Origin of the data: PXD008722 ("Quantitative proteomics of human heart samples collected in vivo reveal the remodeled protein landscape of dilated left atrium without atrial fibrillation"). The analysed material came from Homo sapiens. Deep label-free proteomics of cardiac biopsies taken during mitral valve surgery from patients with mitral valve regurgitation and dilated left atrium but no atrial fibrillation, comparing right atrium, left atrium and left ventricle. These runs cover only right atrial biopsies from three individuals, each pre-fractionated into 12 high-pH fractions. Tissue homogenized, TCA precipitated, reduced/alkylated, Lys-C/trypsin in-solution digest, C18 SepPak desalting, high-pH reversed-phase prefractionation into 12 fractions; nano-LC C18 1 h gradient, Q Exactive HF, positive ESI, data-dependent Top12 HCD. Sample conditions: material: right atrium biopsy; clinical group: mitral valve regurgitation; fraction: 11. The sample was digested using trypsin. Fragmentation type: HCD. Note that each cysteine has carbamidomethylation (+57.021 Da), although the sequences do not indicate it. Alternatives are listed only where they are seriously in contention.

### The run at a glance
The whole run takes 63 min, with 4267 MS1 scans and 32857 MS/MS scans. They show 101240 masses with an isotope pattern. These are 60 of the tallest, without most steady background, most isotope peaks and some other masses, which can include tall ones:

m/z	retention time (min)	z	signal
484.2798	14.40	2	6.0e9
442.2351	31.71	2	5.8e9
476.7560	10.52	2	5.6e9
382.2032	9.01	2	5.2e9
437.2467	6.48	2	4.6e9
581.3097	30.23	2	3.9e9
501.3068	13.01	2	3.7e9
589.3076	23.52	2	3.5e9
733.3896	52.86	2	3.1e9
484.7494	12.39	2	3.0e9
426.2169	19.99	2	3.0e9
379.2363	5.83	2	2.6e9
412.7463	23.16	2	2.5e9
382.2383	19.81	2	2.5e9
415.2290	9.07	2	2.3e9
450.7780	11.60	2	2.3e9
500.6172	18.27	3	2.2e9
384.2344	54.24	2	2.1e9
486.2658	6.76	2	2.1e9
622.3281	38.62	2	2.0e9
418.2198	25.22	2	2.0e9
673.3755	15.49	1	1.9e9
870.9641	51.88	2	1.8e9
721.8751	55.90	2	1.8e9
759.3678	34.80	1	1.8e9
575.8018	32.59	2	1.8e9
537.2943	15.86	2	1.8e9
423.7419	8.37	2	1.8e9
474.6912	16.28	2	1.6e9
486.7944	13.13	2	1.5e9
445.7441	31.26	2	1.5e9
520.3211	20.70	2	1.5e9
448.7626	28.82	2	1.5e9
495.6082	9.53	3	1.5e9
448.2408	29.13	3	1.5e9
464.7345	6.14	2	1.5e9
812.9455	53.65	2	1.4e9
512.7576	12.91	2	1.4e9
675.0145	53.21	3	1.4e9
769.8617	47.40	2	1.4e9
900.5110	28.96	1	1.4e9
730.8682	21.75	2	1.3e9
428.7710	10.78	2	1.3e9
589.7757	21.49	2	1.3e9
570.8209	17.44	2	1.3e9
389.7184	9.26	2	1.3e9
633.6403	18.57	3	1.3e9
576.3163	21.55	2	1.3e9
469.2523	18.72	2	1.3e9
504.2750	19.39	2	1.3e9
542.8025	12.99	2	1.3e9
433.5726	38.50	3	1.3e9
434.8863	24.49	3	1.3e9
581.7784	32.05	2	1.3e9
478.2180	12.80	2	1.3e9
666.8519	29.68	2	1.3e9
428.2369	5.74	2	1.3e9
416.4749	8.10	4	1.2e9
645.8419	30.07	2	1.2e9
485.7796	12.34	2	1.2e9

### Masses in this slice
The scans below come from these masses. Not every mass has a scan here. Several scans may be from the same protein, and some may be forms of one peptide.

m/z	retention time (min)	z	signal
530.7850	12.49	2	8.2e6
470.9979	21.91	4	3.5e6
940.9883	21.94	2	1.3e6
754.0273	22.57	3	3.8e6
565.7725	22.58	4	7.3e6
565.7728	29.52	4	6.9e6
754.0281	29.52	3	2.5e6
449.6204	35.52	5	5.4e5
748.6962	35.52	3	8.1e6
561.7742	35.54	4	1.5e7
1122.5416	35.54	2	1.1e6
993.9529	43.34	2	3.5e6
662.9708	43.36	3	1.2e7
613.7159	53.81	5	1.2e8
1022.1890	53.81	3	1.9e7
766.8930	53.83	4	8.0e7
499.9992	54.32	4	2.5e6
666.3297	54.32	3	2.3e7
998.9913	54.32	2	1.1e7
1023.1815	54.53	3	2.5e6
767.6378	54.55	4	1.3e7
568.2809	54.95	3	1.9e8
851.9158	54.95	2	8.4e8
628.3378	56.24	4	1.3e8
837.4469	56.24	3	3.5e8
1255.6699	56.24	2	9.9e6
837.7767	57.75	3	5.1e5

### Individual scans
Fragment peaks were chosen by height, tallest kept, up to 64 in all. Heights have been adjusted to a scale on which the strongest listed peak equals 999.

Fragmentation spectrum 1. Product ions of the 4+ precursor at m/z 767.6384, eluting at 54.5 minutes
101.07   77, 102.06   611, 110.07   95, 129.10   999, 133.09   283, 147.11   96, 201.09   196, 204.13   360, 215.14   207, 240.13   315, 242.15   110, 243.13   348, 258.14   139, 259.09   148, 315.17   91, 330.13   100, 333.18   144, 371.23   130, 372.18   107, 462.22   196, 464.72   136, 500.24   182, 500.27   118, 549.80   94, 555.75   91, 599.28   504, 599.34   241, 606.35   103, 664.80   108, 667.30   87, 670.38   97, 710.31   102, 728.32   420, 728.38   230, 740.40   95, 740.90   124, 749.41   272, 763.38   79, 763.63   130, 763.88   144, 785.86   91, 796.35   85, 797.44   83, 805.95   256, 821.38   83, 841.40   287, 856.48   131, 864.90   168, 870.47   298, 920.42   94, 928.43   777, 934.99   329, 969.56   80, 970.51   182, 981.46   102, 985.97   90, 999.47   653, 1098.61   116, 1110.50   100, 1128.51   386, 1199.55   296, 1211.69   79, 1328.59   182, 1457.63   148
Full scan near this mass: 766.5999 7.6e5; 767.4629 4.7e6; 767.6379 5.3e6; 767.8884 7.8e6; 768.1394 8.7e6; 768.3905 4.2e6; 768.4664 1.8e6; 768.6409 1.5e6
Candidate sequences:
  KQ[+0.9840]LEVEKLELQSALEEAEASLEHEEGK 0.99
Ions assigned:
mz,ion
129.10,y1-H2O
928.43,y8
999.47,y9
102.06,E immonium
599.28,y5
728.32,y6
1128.51,y10
204.13,y2
243.13,internal Q[+0.9840]L
934.99,b16^2+
240.13,b2-H2O
870.47,b15^2+
1199.55,y11
841.40,y7
749.41,b13^2+
805.95,b14^2+
599.34,b5
728.38,b6
215.14,internal Q[+0.9840]L-CO
462.22,y4
201.09,internal EA
970.51,b17^2+
1328.59,y12
500.24,y9^2+
864.90,y16^2+
259.09,internal EE
1457.63,y13
333.18,y3
763.88,p-NH3^4+ 2nd isotope
258.14,b2
464.72,y8^2+
856.48,b7
371.23,b3
763.63,p-NH3^4+ isotope
740.90,b13-NH3^2+
500.27,b4
1098.61,b9
242.15,internal LQ
664.80,y12^2+
372.18,internal Q[+0.9840]LE
606.35,b10^2+
710.31,y6-H2O
981.46,y9-H2O
1110.50,y10-H2O
330.13,internal EEA
670.38,b11^2+
147.11,y1
110.07,H immonium
740.40,b13-H2O^2+
549.80,b9^2+
920.42,y17-NH3^2+
315.17,y3-H2O
555.75,y10-H2O^2+
785.86,y14^2+
821.38,y15^2+
797.44,b14-NH3^2+
969.56,b8
763.38,p-NH3^4+
1211.69,b10
101.07,Q immonium

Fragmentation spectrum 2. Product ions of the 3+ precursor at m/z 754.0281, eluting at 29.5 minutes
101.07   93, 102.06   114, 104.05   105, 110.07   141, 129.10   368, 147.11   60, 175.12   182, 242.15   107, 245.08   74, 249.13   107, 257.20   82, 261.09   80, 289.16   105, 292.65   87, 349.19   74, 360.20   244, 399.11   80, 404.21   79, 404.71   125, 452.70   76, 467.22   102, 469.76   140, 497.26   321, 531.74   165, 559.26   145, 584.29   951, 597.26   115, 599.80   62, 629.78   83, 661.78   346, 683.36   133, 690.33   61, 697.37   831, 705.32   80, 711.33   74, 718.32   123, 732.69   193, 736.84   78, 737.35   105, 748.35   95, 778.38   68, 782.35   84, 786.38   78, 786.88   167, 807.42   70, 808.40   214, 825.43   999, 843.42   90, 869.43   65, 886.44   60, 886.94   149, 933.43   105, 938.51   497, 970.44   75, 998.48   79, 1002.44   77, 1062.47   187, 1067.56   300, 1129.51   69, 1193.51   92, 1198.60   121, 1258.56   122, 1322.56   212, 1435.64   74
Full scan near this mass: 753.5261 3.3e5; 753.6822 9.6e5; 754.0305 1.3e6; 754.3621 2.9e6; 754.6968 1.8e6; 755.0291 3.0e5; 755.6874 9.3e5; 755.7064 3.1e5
Candidate sequences:
  KKM[+15.9949]EGDLN[+0.9840]EMEIQLSHANR 0.95
Ions assigned:
mz,ion
825.43,y7
584.29,y5
697.37,y6
938.51,y8
129.10,b2^2+
661.78,b11^2+
497.26,y4
1067.56,y9
360.20,y3
808.40,y7-NH3
1322.56,b11
732.69,p-CH4SO^3+
1062.47,b9
175.12,y1
531.74,b9^2+
110.07,H immonium
469.76,y8^2+
404.71,y7-NH3^2+
718.32,b12^2+
1258.56,b11-CH4SO
1198.60,y10
597.26,b10^2+
102.06,E immonium
242.15,internal IQ
249.13,y4^2+
289.16,y2
933.43,b8
104.05,M immonium
467.22,b8^2+
748.35,p-NH3^3+
101.07,Q immonium
1193.51,b10
292.65,y5^2+
782.35,b13^2+
257.20,b2
261.09,internal EM
705.32,b6
404.21,y7-H2O^2+
998.48,b9-CH4SO
1002.44,y17^2+
970.44,y17-CH4SO^2+
245.08,internal N[+0.9840]E
1435.64,b12
711.33,y18^3+
349.19,y6^2+
807.42,y7-H2O
1129.51,b10-CH4SO
778.38,y13^2+
869.43,b8-CH4SO
599.80,y10^2+

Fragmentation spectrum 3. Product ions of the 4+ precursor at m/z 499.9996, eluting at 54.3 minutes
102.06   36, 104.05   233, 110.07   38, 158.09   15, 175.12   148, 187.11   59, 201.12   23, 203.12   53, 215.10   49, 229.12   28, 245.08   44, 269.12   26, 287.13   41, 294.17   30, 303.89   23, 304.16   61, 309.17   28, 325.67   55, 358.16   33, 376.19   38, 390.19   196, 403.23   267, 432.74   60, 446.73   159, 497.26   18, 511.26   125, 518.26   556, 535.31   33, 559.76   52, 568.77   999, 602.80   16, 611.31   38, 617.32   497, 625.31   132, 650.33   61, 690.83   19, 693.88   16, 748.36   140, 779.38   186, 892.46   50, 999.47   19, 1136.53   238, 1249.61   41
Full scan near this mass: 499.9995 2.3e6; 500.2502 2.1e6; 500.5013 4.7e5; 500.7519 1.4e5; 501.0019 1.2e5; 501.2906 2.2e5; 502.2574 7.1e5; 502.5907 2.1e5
Candidate sequences:
  HRLQN[+0.9840]EIEDLMVDVER 0.95
Ions assigned:
mz,ion
568.77,b9^2+
518.26,y4
617.32,y5
403.23,y3
1136.53,b9
104.05,M immonium
390.19,b6^2+
779.38,b6
446.73,b7^2+
175.12,y1
748.36,y6
625.31,b10^2+
511.26,b8^2+
304.16,y2
650.33,b5
187.11,internal VD-CO
325.67,b5^2+
559.76,b9-H2O^2+
892.46,b7
215.10,internal VD
245.08,internal N[+0.9840]E
1249.61,b10
287.13,y2-NH3
110.07,H immonium
102.06,E immonium
535.31,b4
358.16,internal N[+0.9840]EI
294.17,b2
229.12,internal DL
309.17,y5^2+
201.12,internal DL-CO
690.83,b11^2+
158.09,y1-NH3

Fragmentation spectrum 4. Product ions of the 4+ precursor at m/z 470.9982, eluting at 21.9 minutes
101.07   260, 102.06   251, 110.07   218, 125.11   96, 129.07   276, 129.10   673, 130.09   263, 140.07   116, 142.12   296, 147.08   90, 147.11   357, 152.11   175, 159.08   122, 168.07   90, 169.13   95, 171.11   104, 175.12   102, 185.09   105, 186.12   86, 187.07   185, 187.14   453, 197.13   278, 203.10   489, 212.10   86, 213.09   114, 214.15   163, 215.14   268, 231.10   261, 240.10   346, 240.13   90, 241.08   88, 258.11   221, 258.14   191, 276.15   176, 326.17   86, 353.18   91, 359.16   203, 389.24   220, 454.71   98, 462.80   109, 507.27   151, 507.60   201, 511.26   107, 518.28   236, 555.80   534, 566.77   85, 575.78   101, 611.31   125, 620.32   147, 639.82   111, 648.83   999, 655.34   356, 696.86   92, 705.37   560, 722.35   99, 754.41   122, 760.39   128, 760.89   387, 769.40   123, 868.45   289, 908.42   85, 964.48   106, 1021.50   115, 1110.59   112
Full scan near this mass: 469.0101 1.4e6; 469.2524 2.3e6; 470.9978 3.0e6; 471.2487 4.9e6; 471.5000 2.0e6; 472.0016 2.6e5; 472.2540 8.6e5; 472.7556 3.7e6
Candidate sequences:
  LTEQLGEGGKNVHELEK 0.99
Ions assigned:
mz,ion
648.83,y12^2+
129.10,y1-H2O
705.37,y13^2+
555.80,y10^2+
203.10,internal TE-CO
187.14,a2
760.89,y14-NH3^2+
147.11,y1
655.34,y5
240.10,internal EQ-H2O
868.45,y7
197.13,b2-H2O
215.14,b2
130.09,y1-NH3
231.10,internal TE
101.07,Q immonium
102.06,E immonium
518.28,y4
258.11,internal EQ
389.24,y3
110.07,H immonium
359.16,internal TEQ
258.14,y2-H2O
187.07,internal GE
276.15,y2
507.27,b10^2+
620.32,y11^2+
760.39,y14-H2O^2+
611.31,y11-H2O^2+
769.40,y14^2+
754.41,y6
159.08,internal GE-CO
213.09,internal TE-H2O
1110.59,y10
639.82,y12-H2O^2+
171.11,internal LG
696.86,y13-NH3^2+
186.12,internal GK
326.17,b3-H2O

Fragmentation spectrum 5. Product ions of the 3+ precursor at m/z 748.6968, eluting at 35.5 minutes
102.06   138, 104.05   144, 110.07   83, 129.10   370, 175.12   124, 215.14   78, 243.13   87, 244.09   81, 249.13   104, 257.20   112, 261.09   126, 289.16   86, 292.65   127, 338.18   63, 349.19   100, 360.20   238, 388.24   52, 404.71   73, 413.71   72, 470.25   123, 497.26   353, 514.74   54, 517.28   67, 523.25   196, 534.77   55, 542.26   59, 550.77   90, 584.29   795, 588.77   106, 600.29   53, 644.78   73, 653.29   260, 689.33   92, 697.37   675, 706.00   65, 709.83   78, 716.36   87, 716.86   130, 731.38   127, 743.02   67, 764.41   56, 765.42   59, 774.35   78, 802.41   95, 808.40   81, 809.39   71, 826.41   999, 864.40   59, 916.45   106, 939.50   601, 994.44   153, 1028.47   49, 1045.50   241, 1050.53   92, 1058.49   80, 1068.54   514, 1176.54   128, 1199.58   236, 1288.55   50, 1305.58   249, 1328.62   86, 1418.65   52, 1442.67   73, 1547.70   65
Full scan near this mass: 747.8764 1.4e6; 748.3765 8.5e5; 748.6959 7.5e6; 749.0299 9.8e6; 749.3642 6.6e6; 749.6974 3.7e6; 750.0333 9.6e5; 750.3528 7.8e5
Compared with scan 2, the neutral mass is about 15.99 Da lighter. The peaks in common include scan 2's y2, y3, y4, y4^2+, y5, y5^2+, y6 and y6^2+. Shifted by that mass, divided by the ion's charge: scan 2's b6 to 689.33, b13^2+ to 774.35, y17^2+ to 994.44, y18^3+ to 706.00.
Candidate sequences:
  KKMEGDLNEMEIQ[+0.9840]LSHANR 0.99
Ions assigned:
mz,ion
826.41,y7
584.29,y5
697.37,y6
939.50,y8
1068.54,y9
129.10,b2^2+
497.26,y4
653.29,b11^2+
1305.58,b11
1045.50,b9
360.20,y3
1199.58,y10
523.25,b9^2+
994.44,y17^2+
104.05,M immonium
102.06,E immonium
1176.54,b10
292.65,y5^2+
261.09,internal ME
175.12,y1
470.25,y8^2+
257.20,b2
916.45,b8
588.77,b10^2+
249.13,y4^2+
349.19,y6^2+
802.41,b7
689.33,b6
1050.53,y9-H2O
243.13,internal EI
289.16,y2
1328.62,y11
110.07,H immonium
808.40,y7-H2O
244.09,internal NE
1058.49,y18^2+
709.83,b12^2+
774.35,b13^2+
215.14,internal EI-CO
404.71,y7-H2O^2+
644.78,b11-NH3^2+
1442.67,y12
413.71,y7^2+
809.39,y7-NH3
517.28,b4
743.02,p-NH3^3+
706.00,y18^3+
1547.70,b13
338.18,internal LSH
864.40,y15^2+
534.77,y9^2+
514.74,b9-NH3^2+
600.29,y10^2+
388.24,b3
1418.65,b12
1288.55,b11-NH3
1028.47,b9-NH3

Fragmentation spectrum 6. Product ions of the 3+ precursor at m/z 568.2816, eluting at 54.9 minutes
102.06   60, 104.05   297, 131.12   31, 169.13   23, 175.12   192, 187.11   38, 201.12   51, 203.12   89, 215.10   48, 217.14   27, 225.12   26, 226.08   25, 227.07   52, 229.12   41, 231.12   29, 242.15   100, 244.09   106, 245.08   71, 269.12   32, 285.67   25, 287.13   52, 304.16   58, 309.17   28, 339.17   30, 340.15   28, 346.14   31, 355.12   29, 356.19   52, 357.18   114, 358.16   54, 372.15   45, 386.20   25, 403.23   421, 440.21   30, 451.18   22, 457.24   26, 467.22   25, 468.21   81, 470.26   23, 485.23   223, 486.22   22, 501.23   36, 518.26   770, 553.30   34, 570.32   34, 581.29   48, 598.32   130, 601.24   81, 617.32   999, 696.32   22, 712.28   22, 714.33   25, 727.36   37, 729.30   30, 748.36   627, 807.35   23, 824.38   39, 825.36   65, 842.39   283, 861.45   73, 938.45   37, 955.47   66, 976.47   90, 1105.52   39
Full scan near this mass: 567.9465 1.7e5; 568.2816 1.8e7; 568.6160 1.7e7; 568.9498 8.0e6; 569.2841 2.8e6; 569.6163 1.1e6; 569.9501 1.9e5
Relative to scan 3, this peptide measures about 294.15 Da lighter. The peaks in common include scan 3's y1, y2, y3, y4, y5, y5^2+ and y6. Shifted by that mass: that scan's b5 to 356.19 (b3 here), b6 to 485.23 (b4 here), b7 to 598.32 (b5 here), b9 to 842.39 (b7 here), b10 to 955.47 (b8 here).
Candidate sequences:
  LQNEIEDLMVDVER 0.98
Ions assigned:
mz,ion
617.32,y5
518.26,y4
748.36,y6
403.23,y3
104.05,M immonium
842.39,b7
485.23,b4
175.12,y1
598.32,b5
357.18,internal NEI
244.09,internal NE
242.15,b2
976.47,y8
203.12,internal MV-CO
468.21,b4-NH3
861.45,y7
245.08,internal ED
955.47,b8
825.36,b7-NH3
102.06,E immonium
304.16,y2
358.16,internal IED
287.13,y2-NH3
227.07,internal ED-H2O
356.19,b3
201.12,internal DL-CO
581.29,b5-NH3
215.10,internal VD
372.15,internal QNE
229.12,internal DL
824.38,b7-H2O
1105.52,y9
187.11,internal VD-CO
938.45,b8-NH3
727.36,b6
501.23,y4-NH3
570.32,a5
346.14,internal MVD
339.17,b3-NH3
231.12,internal MV
309.17,y5^2+
340.15,internal IED-H2O
225.12,b2-NH3
457.24,a4
467.22,b4-H2O
226.08,internal NE-H2O
386.20,y3-NH3
486.22,internal NEIE

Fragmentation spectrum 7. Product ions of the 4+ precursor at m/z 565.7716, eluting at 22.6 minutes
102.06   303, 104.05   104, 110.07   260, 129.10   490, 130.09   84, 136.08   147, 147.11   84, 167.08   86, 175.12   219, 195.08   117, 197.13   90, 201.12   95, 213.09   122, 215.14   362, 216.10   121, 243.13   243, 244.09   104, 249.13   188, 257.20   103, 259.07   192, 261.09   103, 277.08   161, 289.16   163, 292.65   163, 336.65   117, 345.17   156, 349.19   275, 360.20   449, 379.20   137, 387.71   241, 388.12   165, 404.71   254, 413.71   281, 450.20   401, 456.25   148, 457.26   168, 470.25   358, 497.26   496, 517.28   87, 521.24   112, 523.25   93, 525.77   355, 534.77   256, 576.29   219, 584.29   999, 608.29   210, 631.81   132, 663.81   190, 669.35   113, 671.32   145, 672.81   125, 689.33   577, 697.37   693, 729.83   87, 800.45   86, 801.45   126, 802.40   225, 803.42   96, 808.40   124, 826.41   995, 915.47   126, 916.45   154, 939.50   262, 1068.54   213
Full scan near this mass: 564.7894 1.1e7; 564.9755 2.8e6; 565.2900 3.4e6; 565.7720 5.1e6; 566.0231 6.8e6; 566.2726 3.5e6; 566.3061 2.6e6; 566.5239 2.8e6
Same neutral mass as scan 2, in a different charge state, but 7 min earlier. A modification may sit on another residue here, which would move the fragments between the two sites. Recurring here: that scan's y2, y3, y4, y4^2+, y5, y5^2+, y6 and y6^2+.
Candidate sequences:
  KKMEGDLNEM[+15.9949]EIQ[+0.9840]LSHANR 0.99
Ions assigned:
mz,ion
584.29,y5
826.41,y7
697.37,y6
689.33,b6
497.26,y4
129.10,b2^2+
360.20,y3
215.14,internal EI-CO
470.25,y8^2+
525.77,y9-H2O^2+
102.06,E immonium
413.71,y7^2+
349.19,y6^2+
939.50,y8
110.07,H immonium
534.77,y9^2+
404.71,y7-H2O^2+
243.13,internal EI
576.29,y10-CH4SO^2+
175.12,y1
1068.54,y9
608.29,y10^2+
259.07,internal EM[+15.9949]-H2O
663.81,y11-H2O^2+
249.13,y4^2+
292.65,y5^2+
289.16,y2
277.08,internal EM[+15.9949]
345.17,b6^2+
916.45,b8
671.32,b6-H2O
672.81,y11^2+
808.40,y7-H2O
216.10,internal NE-CO
336.65,b6-NH3^2+
104.05,M immonium
244.09,internal NE
261.09,internal ME
257.20,b2
201.12,internal LS
523.25,b9^2+
729.83,y12^2+
517.28,b4
130.09,b3^3+

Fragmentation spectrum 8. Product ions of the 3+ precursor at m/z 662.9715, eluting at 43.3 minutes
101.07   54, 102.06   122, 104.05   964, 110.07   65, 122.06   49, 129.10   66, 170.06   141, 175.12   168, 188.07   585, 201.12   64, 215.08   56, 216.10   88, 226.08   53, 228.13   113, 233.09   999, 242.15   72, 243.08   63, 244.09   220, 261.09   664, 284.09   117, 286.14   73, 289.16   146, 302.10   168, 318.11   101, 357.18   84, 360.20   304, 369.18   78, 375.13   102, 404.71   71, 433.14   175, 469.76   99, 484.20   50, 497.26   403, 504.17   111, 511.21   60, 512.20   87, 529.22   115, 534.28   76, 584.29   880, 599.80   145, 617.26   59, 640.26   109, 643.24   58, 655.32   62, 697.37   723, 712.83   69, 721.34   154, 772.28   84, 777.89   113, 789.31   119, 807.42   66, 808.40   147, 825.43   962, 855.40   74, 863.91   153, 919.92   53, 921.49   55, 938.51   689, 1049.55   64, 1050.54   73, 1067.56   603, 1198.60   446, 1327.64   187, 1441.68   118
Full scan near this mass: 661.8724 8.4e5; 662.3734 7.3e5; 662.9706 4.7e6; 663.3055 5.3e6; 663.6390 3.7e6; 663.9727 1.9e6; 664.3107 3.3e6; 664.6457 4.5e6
Against scan 5, this peptide measures about 257.18 Da lighter. The peaks in common include that scan's y1, y2, y3, y4, y5 and y6.
Candidate sequences:
  MEGDLNEMEIQLSHANR 0.99
Ions assigned:
mz,ion
233.09,a2
104.05,M immonium
825.43,y7
584.29,y5
697.37,y6
938.51,y8
261.09,b2
1067.56,y9
1198.60,y10
497.26,y4
360.20,y3
244.09,internal NE
1327.64,y11
433.14,b4
302.10,internal EGD
175.12,y1
721.34,y12^2+
863.91,y15^2+
808.40,y7-NH3
289.16,y2
599.80,y10^2+
102.06,E immonium
789.31,b7
1441.68,y12
284.09,internal EGD-H2O
228.13,internal LN
777.89,y13^2+
504.17,internal NEME
375.13,internal NEM
318.11,b3
469.76,y8^2+
216.10,internal NE-CO
772.28,b7-NH3
357.18,internal LNE
534.28,y9^2+
855.40,y15-NH3^2+
286.14,internal GDL
1050.54,y9-NH3
242.15,internal IQ
404.71,y7-NH3^2+
712.83,y12-NH3^2+
807.42,y7-H2O
110.07,H immonium
1049.55,y9-H2O
201.12,internal LS
243.08,b2-H2O
655.32,y11-H2O^2+
643.24,b6-NH3
921.49,y8-NH3
101.07,Q immonium
919.92,y16-NH3^2+
226.08,internal NE-H2O

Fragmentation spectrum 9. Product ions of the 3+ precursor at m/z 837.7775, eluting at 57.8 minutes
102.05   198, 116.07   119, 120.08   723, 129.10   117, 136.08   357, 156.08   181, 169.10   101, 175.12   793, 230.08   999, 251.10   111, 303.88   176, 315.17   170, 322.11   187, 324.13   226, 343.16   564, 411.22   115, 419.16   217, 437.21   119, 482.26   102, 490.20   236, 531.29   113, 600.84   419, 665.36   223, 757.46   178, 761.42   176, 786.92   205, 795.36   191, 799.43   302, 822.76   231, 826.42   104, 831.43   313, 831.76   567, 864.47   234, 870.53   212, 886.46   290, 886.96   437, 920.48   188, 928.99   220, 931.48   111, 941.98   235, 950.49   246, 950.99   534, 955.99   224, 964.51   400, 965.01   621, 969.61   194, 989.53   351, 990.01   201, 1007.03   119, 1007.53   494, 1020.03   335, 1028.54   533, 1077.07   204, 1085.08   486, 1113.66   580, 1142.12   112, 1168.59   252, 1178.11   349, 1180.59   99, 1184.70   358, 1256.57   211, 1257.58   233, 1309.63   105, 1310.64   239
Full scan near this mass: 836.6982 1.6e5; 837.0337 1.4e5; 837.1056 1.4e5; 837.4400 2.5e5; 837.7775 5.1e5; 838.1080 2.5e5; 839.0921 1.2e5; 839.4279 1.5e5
Candidate sequences: unidentified

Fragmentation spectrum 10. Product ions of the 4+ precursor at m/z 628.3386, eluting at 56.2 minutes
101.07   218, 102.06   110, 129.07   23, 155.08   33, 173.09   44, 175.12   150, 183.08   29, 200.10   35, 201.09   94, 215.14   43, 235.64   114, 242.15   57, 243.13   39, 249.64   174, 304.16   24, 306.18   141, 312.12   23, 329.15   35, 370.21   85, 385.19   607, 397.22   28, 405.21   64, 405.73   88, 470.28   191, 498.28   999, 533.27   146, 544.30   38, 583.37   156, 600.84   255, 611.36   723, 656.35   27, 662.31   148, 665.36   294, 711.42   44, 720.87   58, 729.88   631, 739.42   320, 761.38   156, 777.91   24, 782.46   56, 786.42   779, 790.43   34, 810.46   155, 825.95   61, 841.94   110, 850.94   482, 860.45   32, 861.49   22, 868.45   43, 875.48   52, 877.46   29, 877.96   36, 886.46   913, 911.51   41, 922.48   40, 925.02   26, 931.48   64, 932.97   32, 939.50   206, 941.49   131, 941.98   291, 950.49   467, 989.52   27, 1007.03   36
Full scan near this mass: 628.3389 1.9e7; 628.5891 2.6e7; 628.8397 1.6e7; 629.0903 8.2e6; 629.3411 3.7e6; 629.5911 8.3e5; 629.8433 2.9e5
Candidate sequences:
  RNNLLQAELEELRAVVEQTER 0.99
Ions assigned:
mz,ion
498.28,b4
886.46,y15^2+
786.42,y13^2+
611.36,b5
729.88,y12^2+
385.19,b3
850.94,y14^2+
950.49,y16^2+
739.42,b6
665.36,y11^2+
941.98,y16-NH3^2+
600.84,y10^2+
101.07,Q immonium
939.50,b8
470.28,a4
249.64,b4^2+
761.38,y6
583.37,a5
810.46,b7
175.12,y1
662.31,y5
533.27,y4
306.18,b5^2+
941.49,y16-H2O^2+
841.94,y14-H2O^2+
102.06,E immonium
201.09,internal AE
405.73,b7^2+
370.21,b6^2+
931.48,y8
405.21,y3
825.95,b14^2+
720.87,y12-H2O^2+
242.15,internal LQ
782.46,a7
875.48,b15^2+
711.42,a6
173.09,internal AE-CO
215.14,internal EL-CO
922.48,b8-NH3
243.13,internal EL
544.30,y9^2+
1007.03,y17^2+
877.96,y15-NH3^2+
329.15,internal QAE
200.10,internal QA
790.43,b13^2+
860.45,y7
877.46,y15-H2O^2+
183.08,internal AE-H2O
397.22,b7-NH3^2+
656.35,y11-H2O^2+
925.02,b16^2+
304.16,y2
777.91,y13-NH3^2+

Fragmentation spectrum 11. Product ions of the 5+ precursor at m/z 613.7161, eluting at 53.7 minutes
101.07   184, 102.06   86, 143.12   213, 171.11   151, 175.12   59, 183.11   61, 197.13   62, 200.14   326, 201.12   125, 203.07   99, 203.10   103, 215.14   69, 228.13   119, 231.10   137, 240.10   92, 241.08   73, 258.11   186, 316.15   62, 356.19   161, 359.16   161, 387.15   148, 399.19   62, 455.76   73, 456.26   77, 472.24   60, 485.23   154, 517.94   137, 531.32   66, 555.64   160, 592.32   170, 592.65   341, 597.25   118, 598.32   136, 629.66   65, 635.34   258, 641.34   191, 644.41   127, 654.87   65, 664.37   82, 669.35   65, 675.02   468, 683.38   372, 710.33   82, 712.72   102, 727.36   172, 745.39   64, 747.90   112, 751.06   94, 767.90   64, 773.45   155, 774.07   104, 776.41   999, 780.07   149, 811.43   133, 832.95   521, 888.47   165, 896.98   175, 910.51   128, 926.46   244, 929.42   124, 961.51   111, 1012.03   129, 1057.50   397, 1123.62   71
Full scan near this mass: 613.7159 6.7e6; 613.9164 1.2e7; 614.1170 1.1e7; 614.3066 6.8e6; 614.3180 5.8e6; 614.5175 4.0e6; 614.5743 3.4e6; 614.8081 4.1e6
Candidate sequences:
  NLQEEISDLTEQLGEGGKNVHELEKVR 0.99
Ions assigned:
mz,ion
776.41,y14^2+
832.95,y15^2+
675.02,y18^3+
683.38,y12^2+
200.14,a2
143.12,internal LG-CO
641.34,y17^3+
258.11,internal QE
101.07,Q immonium
896.98,y16^2+
727.36,b6
888.47,y16-NH3^2+
359.16,internal TEQ
356.19,b3
555.64,y15^3+
773.45,y6
485.23,b4
171.11,internal LG
780.07,y21^3+
387.15,internal QEE
517.94,y14^3+
231.10,internal TE
598.32,y16^3+
1012.03,y18^2+
910.51,y7
644.41,y5
201.12,internal IS
929.42,b8
228.13,b2
597.25,b5-NH3
747.90,y13^2+
961.51,y17^2+
203.10,internal TE-CO
712.72,y19^3+
203.07,internal SD
751.06,y20^3+
240.10,internal QE-H2O
102.06,E immonium
710.33,b6-NH3
456.26,y7^2+ isotope
455.76,y7^2+
1123.62,y9
215.14,internal LT
531.32,y4
654.87,y11^2+
767.90,y14-NH3^2+
316.15,internal ISD
197.13,internal LT-H2O
183.11,internal IS-H2O
472.24,internal LTEQ
175.12,y1

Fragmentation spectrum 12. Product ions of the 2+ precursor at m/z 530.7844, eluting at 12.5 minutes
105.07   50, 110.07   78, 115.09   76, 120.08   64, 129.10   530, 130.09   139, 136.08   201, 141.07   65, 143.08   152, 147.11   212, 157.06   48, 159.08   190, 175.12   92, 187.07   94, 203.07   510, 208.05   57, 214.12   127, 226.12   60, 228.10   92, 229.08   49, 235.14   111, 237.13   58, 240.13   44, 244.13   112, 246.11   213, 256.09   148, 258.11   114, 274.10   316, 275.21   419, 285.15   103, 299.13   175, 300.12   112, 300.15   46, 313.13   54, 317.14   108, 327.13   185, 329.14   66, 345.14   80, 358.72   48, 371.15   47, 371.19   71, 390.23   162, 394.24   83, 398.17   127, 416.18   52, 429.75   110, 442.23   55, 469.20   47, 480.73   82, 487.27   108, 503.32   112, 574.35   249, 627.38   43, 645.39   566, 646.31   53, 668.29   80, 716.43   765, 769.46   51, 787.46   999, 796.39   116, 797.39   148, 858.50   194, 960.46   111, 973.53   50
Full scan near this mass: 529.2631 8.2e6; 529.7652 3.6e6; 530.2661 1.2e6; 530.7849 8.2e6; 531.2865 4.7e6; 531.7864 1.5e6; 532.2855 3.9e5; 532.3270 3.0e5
Candidate sequences:
  SN[+0.9840]AAAAALDKK 0.99
Ions assigned:
mz,ion
787.46,y8
716.43,y7
645.39,y6
129.10,y1-H2O
203.07,b2
275.21,y2
274.10,b3
574.35,y5
246.11,a3
147.11,y1
858.50,y9
159.08,internal N[+0.9840]A-CO
327.13,b4-H2O
390.23,y3
143.08,internal AA
256.09,b3-H2O
130.09,y1-NH3
214.12,internal AAA
398.17,b5-H2O
258.11,internal N[+0.9840]AA
503.32,y4
244.13,internal DK
429.75,y9^2+
487.27,y10^2+
317.14,a4
285.15,internal AAAA
187.07,internal N[+0.9840]A
394.24,y8^2+
345.14,b4
115.09,internal AA-CO
371.19,internal AALD
329.14,internal N[+0.9840]AAA
416.18,b5
769.46,y8-H2O
973.53,y10
358.72,y7^2+
469.20,b6-H2O
300.15,internal ALD
627.38,y6-H2O

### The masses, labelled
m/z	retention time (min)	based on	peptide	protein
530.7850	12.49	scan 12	SN[+0.9840]AAAAALDKK	MYH6 (or a close relative)
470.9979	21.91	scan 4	LTEQLGEGGKNVHELEK	MYH6
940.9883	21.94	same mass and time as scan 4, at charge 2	LTEQLGEGGKNVHELEK	MYH6
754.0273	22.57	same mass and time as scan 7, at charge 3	KKMEGDLNEM[+15.9949]EIQ[+0.9840]LSHANR	MYH6 (or a close relative)
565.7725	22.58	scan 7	KKMEGDLNEM[+15.9949]EIQ[+0.9840]LSHANR	MYH6 (or a close relative)
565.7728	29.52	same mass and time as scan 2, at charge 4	KKM[+15.9949]EGDLN[+0.9840]EMEIQLSHANR	MYH6 (or a close relative)
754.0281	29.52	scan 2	KKM[+15.9949]EGDLN[+0.9840]EMEIQLSHANR	MYH6 (or a close relative)
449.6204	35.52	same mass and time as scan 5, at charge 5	KKMEGDLNEMEIQ[+0.9840]LSHANR	MYH6 (or a close relative)
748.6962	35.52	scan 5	KKMEGDLNEMEIQ[+0.9840]LSHANR	MYH6 (or a close relative)
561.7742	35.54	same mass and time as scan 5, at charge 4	KKMEGDLNEMEIQ[+0.9840]LSHANR	MYH6 (or a close relative)
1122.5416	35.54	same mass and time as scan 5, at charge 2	KKMEGDLNEMEIQ[+0.9840]LSHANR	MYH6 (or a close relative)
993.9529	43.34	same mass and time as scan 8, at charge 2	MEGDLNEMEIQLSHANR	MYH6 (or a close relative)
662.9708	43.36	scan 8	MEGDLNEMEIQLSHANR	MYH6 (or a close relative)
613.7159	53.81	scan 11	NLQEEISDLTEQLGEGGKNVHELEKVR	MYH6
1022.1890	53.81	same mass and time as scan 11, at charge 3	NLQEEISDLTEQLGEGGKNVHELEKVR	MYH6
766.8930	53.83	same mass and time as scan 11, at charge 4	NLQEEISDLTEQLGEGGKNVHELEKVR	MYH6
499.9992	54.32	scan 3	HRLQN[+0.9840]EIEDLMVDVER	MYH6 (or a close relative)
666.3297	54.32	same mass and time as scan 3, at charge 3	HRLQN[+0.9840]EIEDLMVDVER	MYH6 (or a close relative)
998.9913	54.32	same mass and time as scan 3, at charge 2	HRLQN[+0.9840]EIEDLMVDVER	MYH6 (or a close relative)
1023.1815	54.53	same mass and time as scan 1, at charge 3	KQ[+0.9840]LEVEKLELQSALEEAEASLEHEEGK	MYH6
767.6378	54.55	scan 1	KQ[+0.9840]LEVEKLELQSALEEAEASLEHEEGK	MYH6
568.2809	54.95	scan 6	LQNEIEDLMVDVER	MYH6 (or a close relative)
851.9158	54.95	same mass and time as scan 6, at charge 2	LQNEIEDLMVDVER	MYH6 (or a close relative)
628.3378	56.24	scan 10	RNNLLQAELEELRAVVEQTER	MYH6 (or a close relative)
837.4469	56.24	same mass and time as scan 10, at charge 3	RNNLLQAELEELRAVVEQTER	MYH6 (or a close relative)
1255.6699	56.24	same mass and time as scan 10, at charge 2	RNNLLQAELEELRAVVEQTER	MYH6 (or a close relative)
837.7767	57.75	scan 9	unlabelled	-

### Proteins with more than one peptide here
- Scans 1, 2, 3, 4, 5, 6, 7, 8, 10, 11 and 12: 9 peptides of Myosin-6 (MYH6, P13533). These scans cover residues 1421-1447, 1506-1559, 1618-1636 and 1679-1699 of its 1939 residues. 6 of the peptides could also come from a close relative.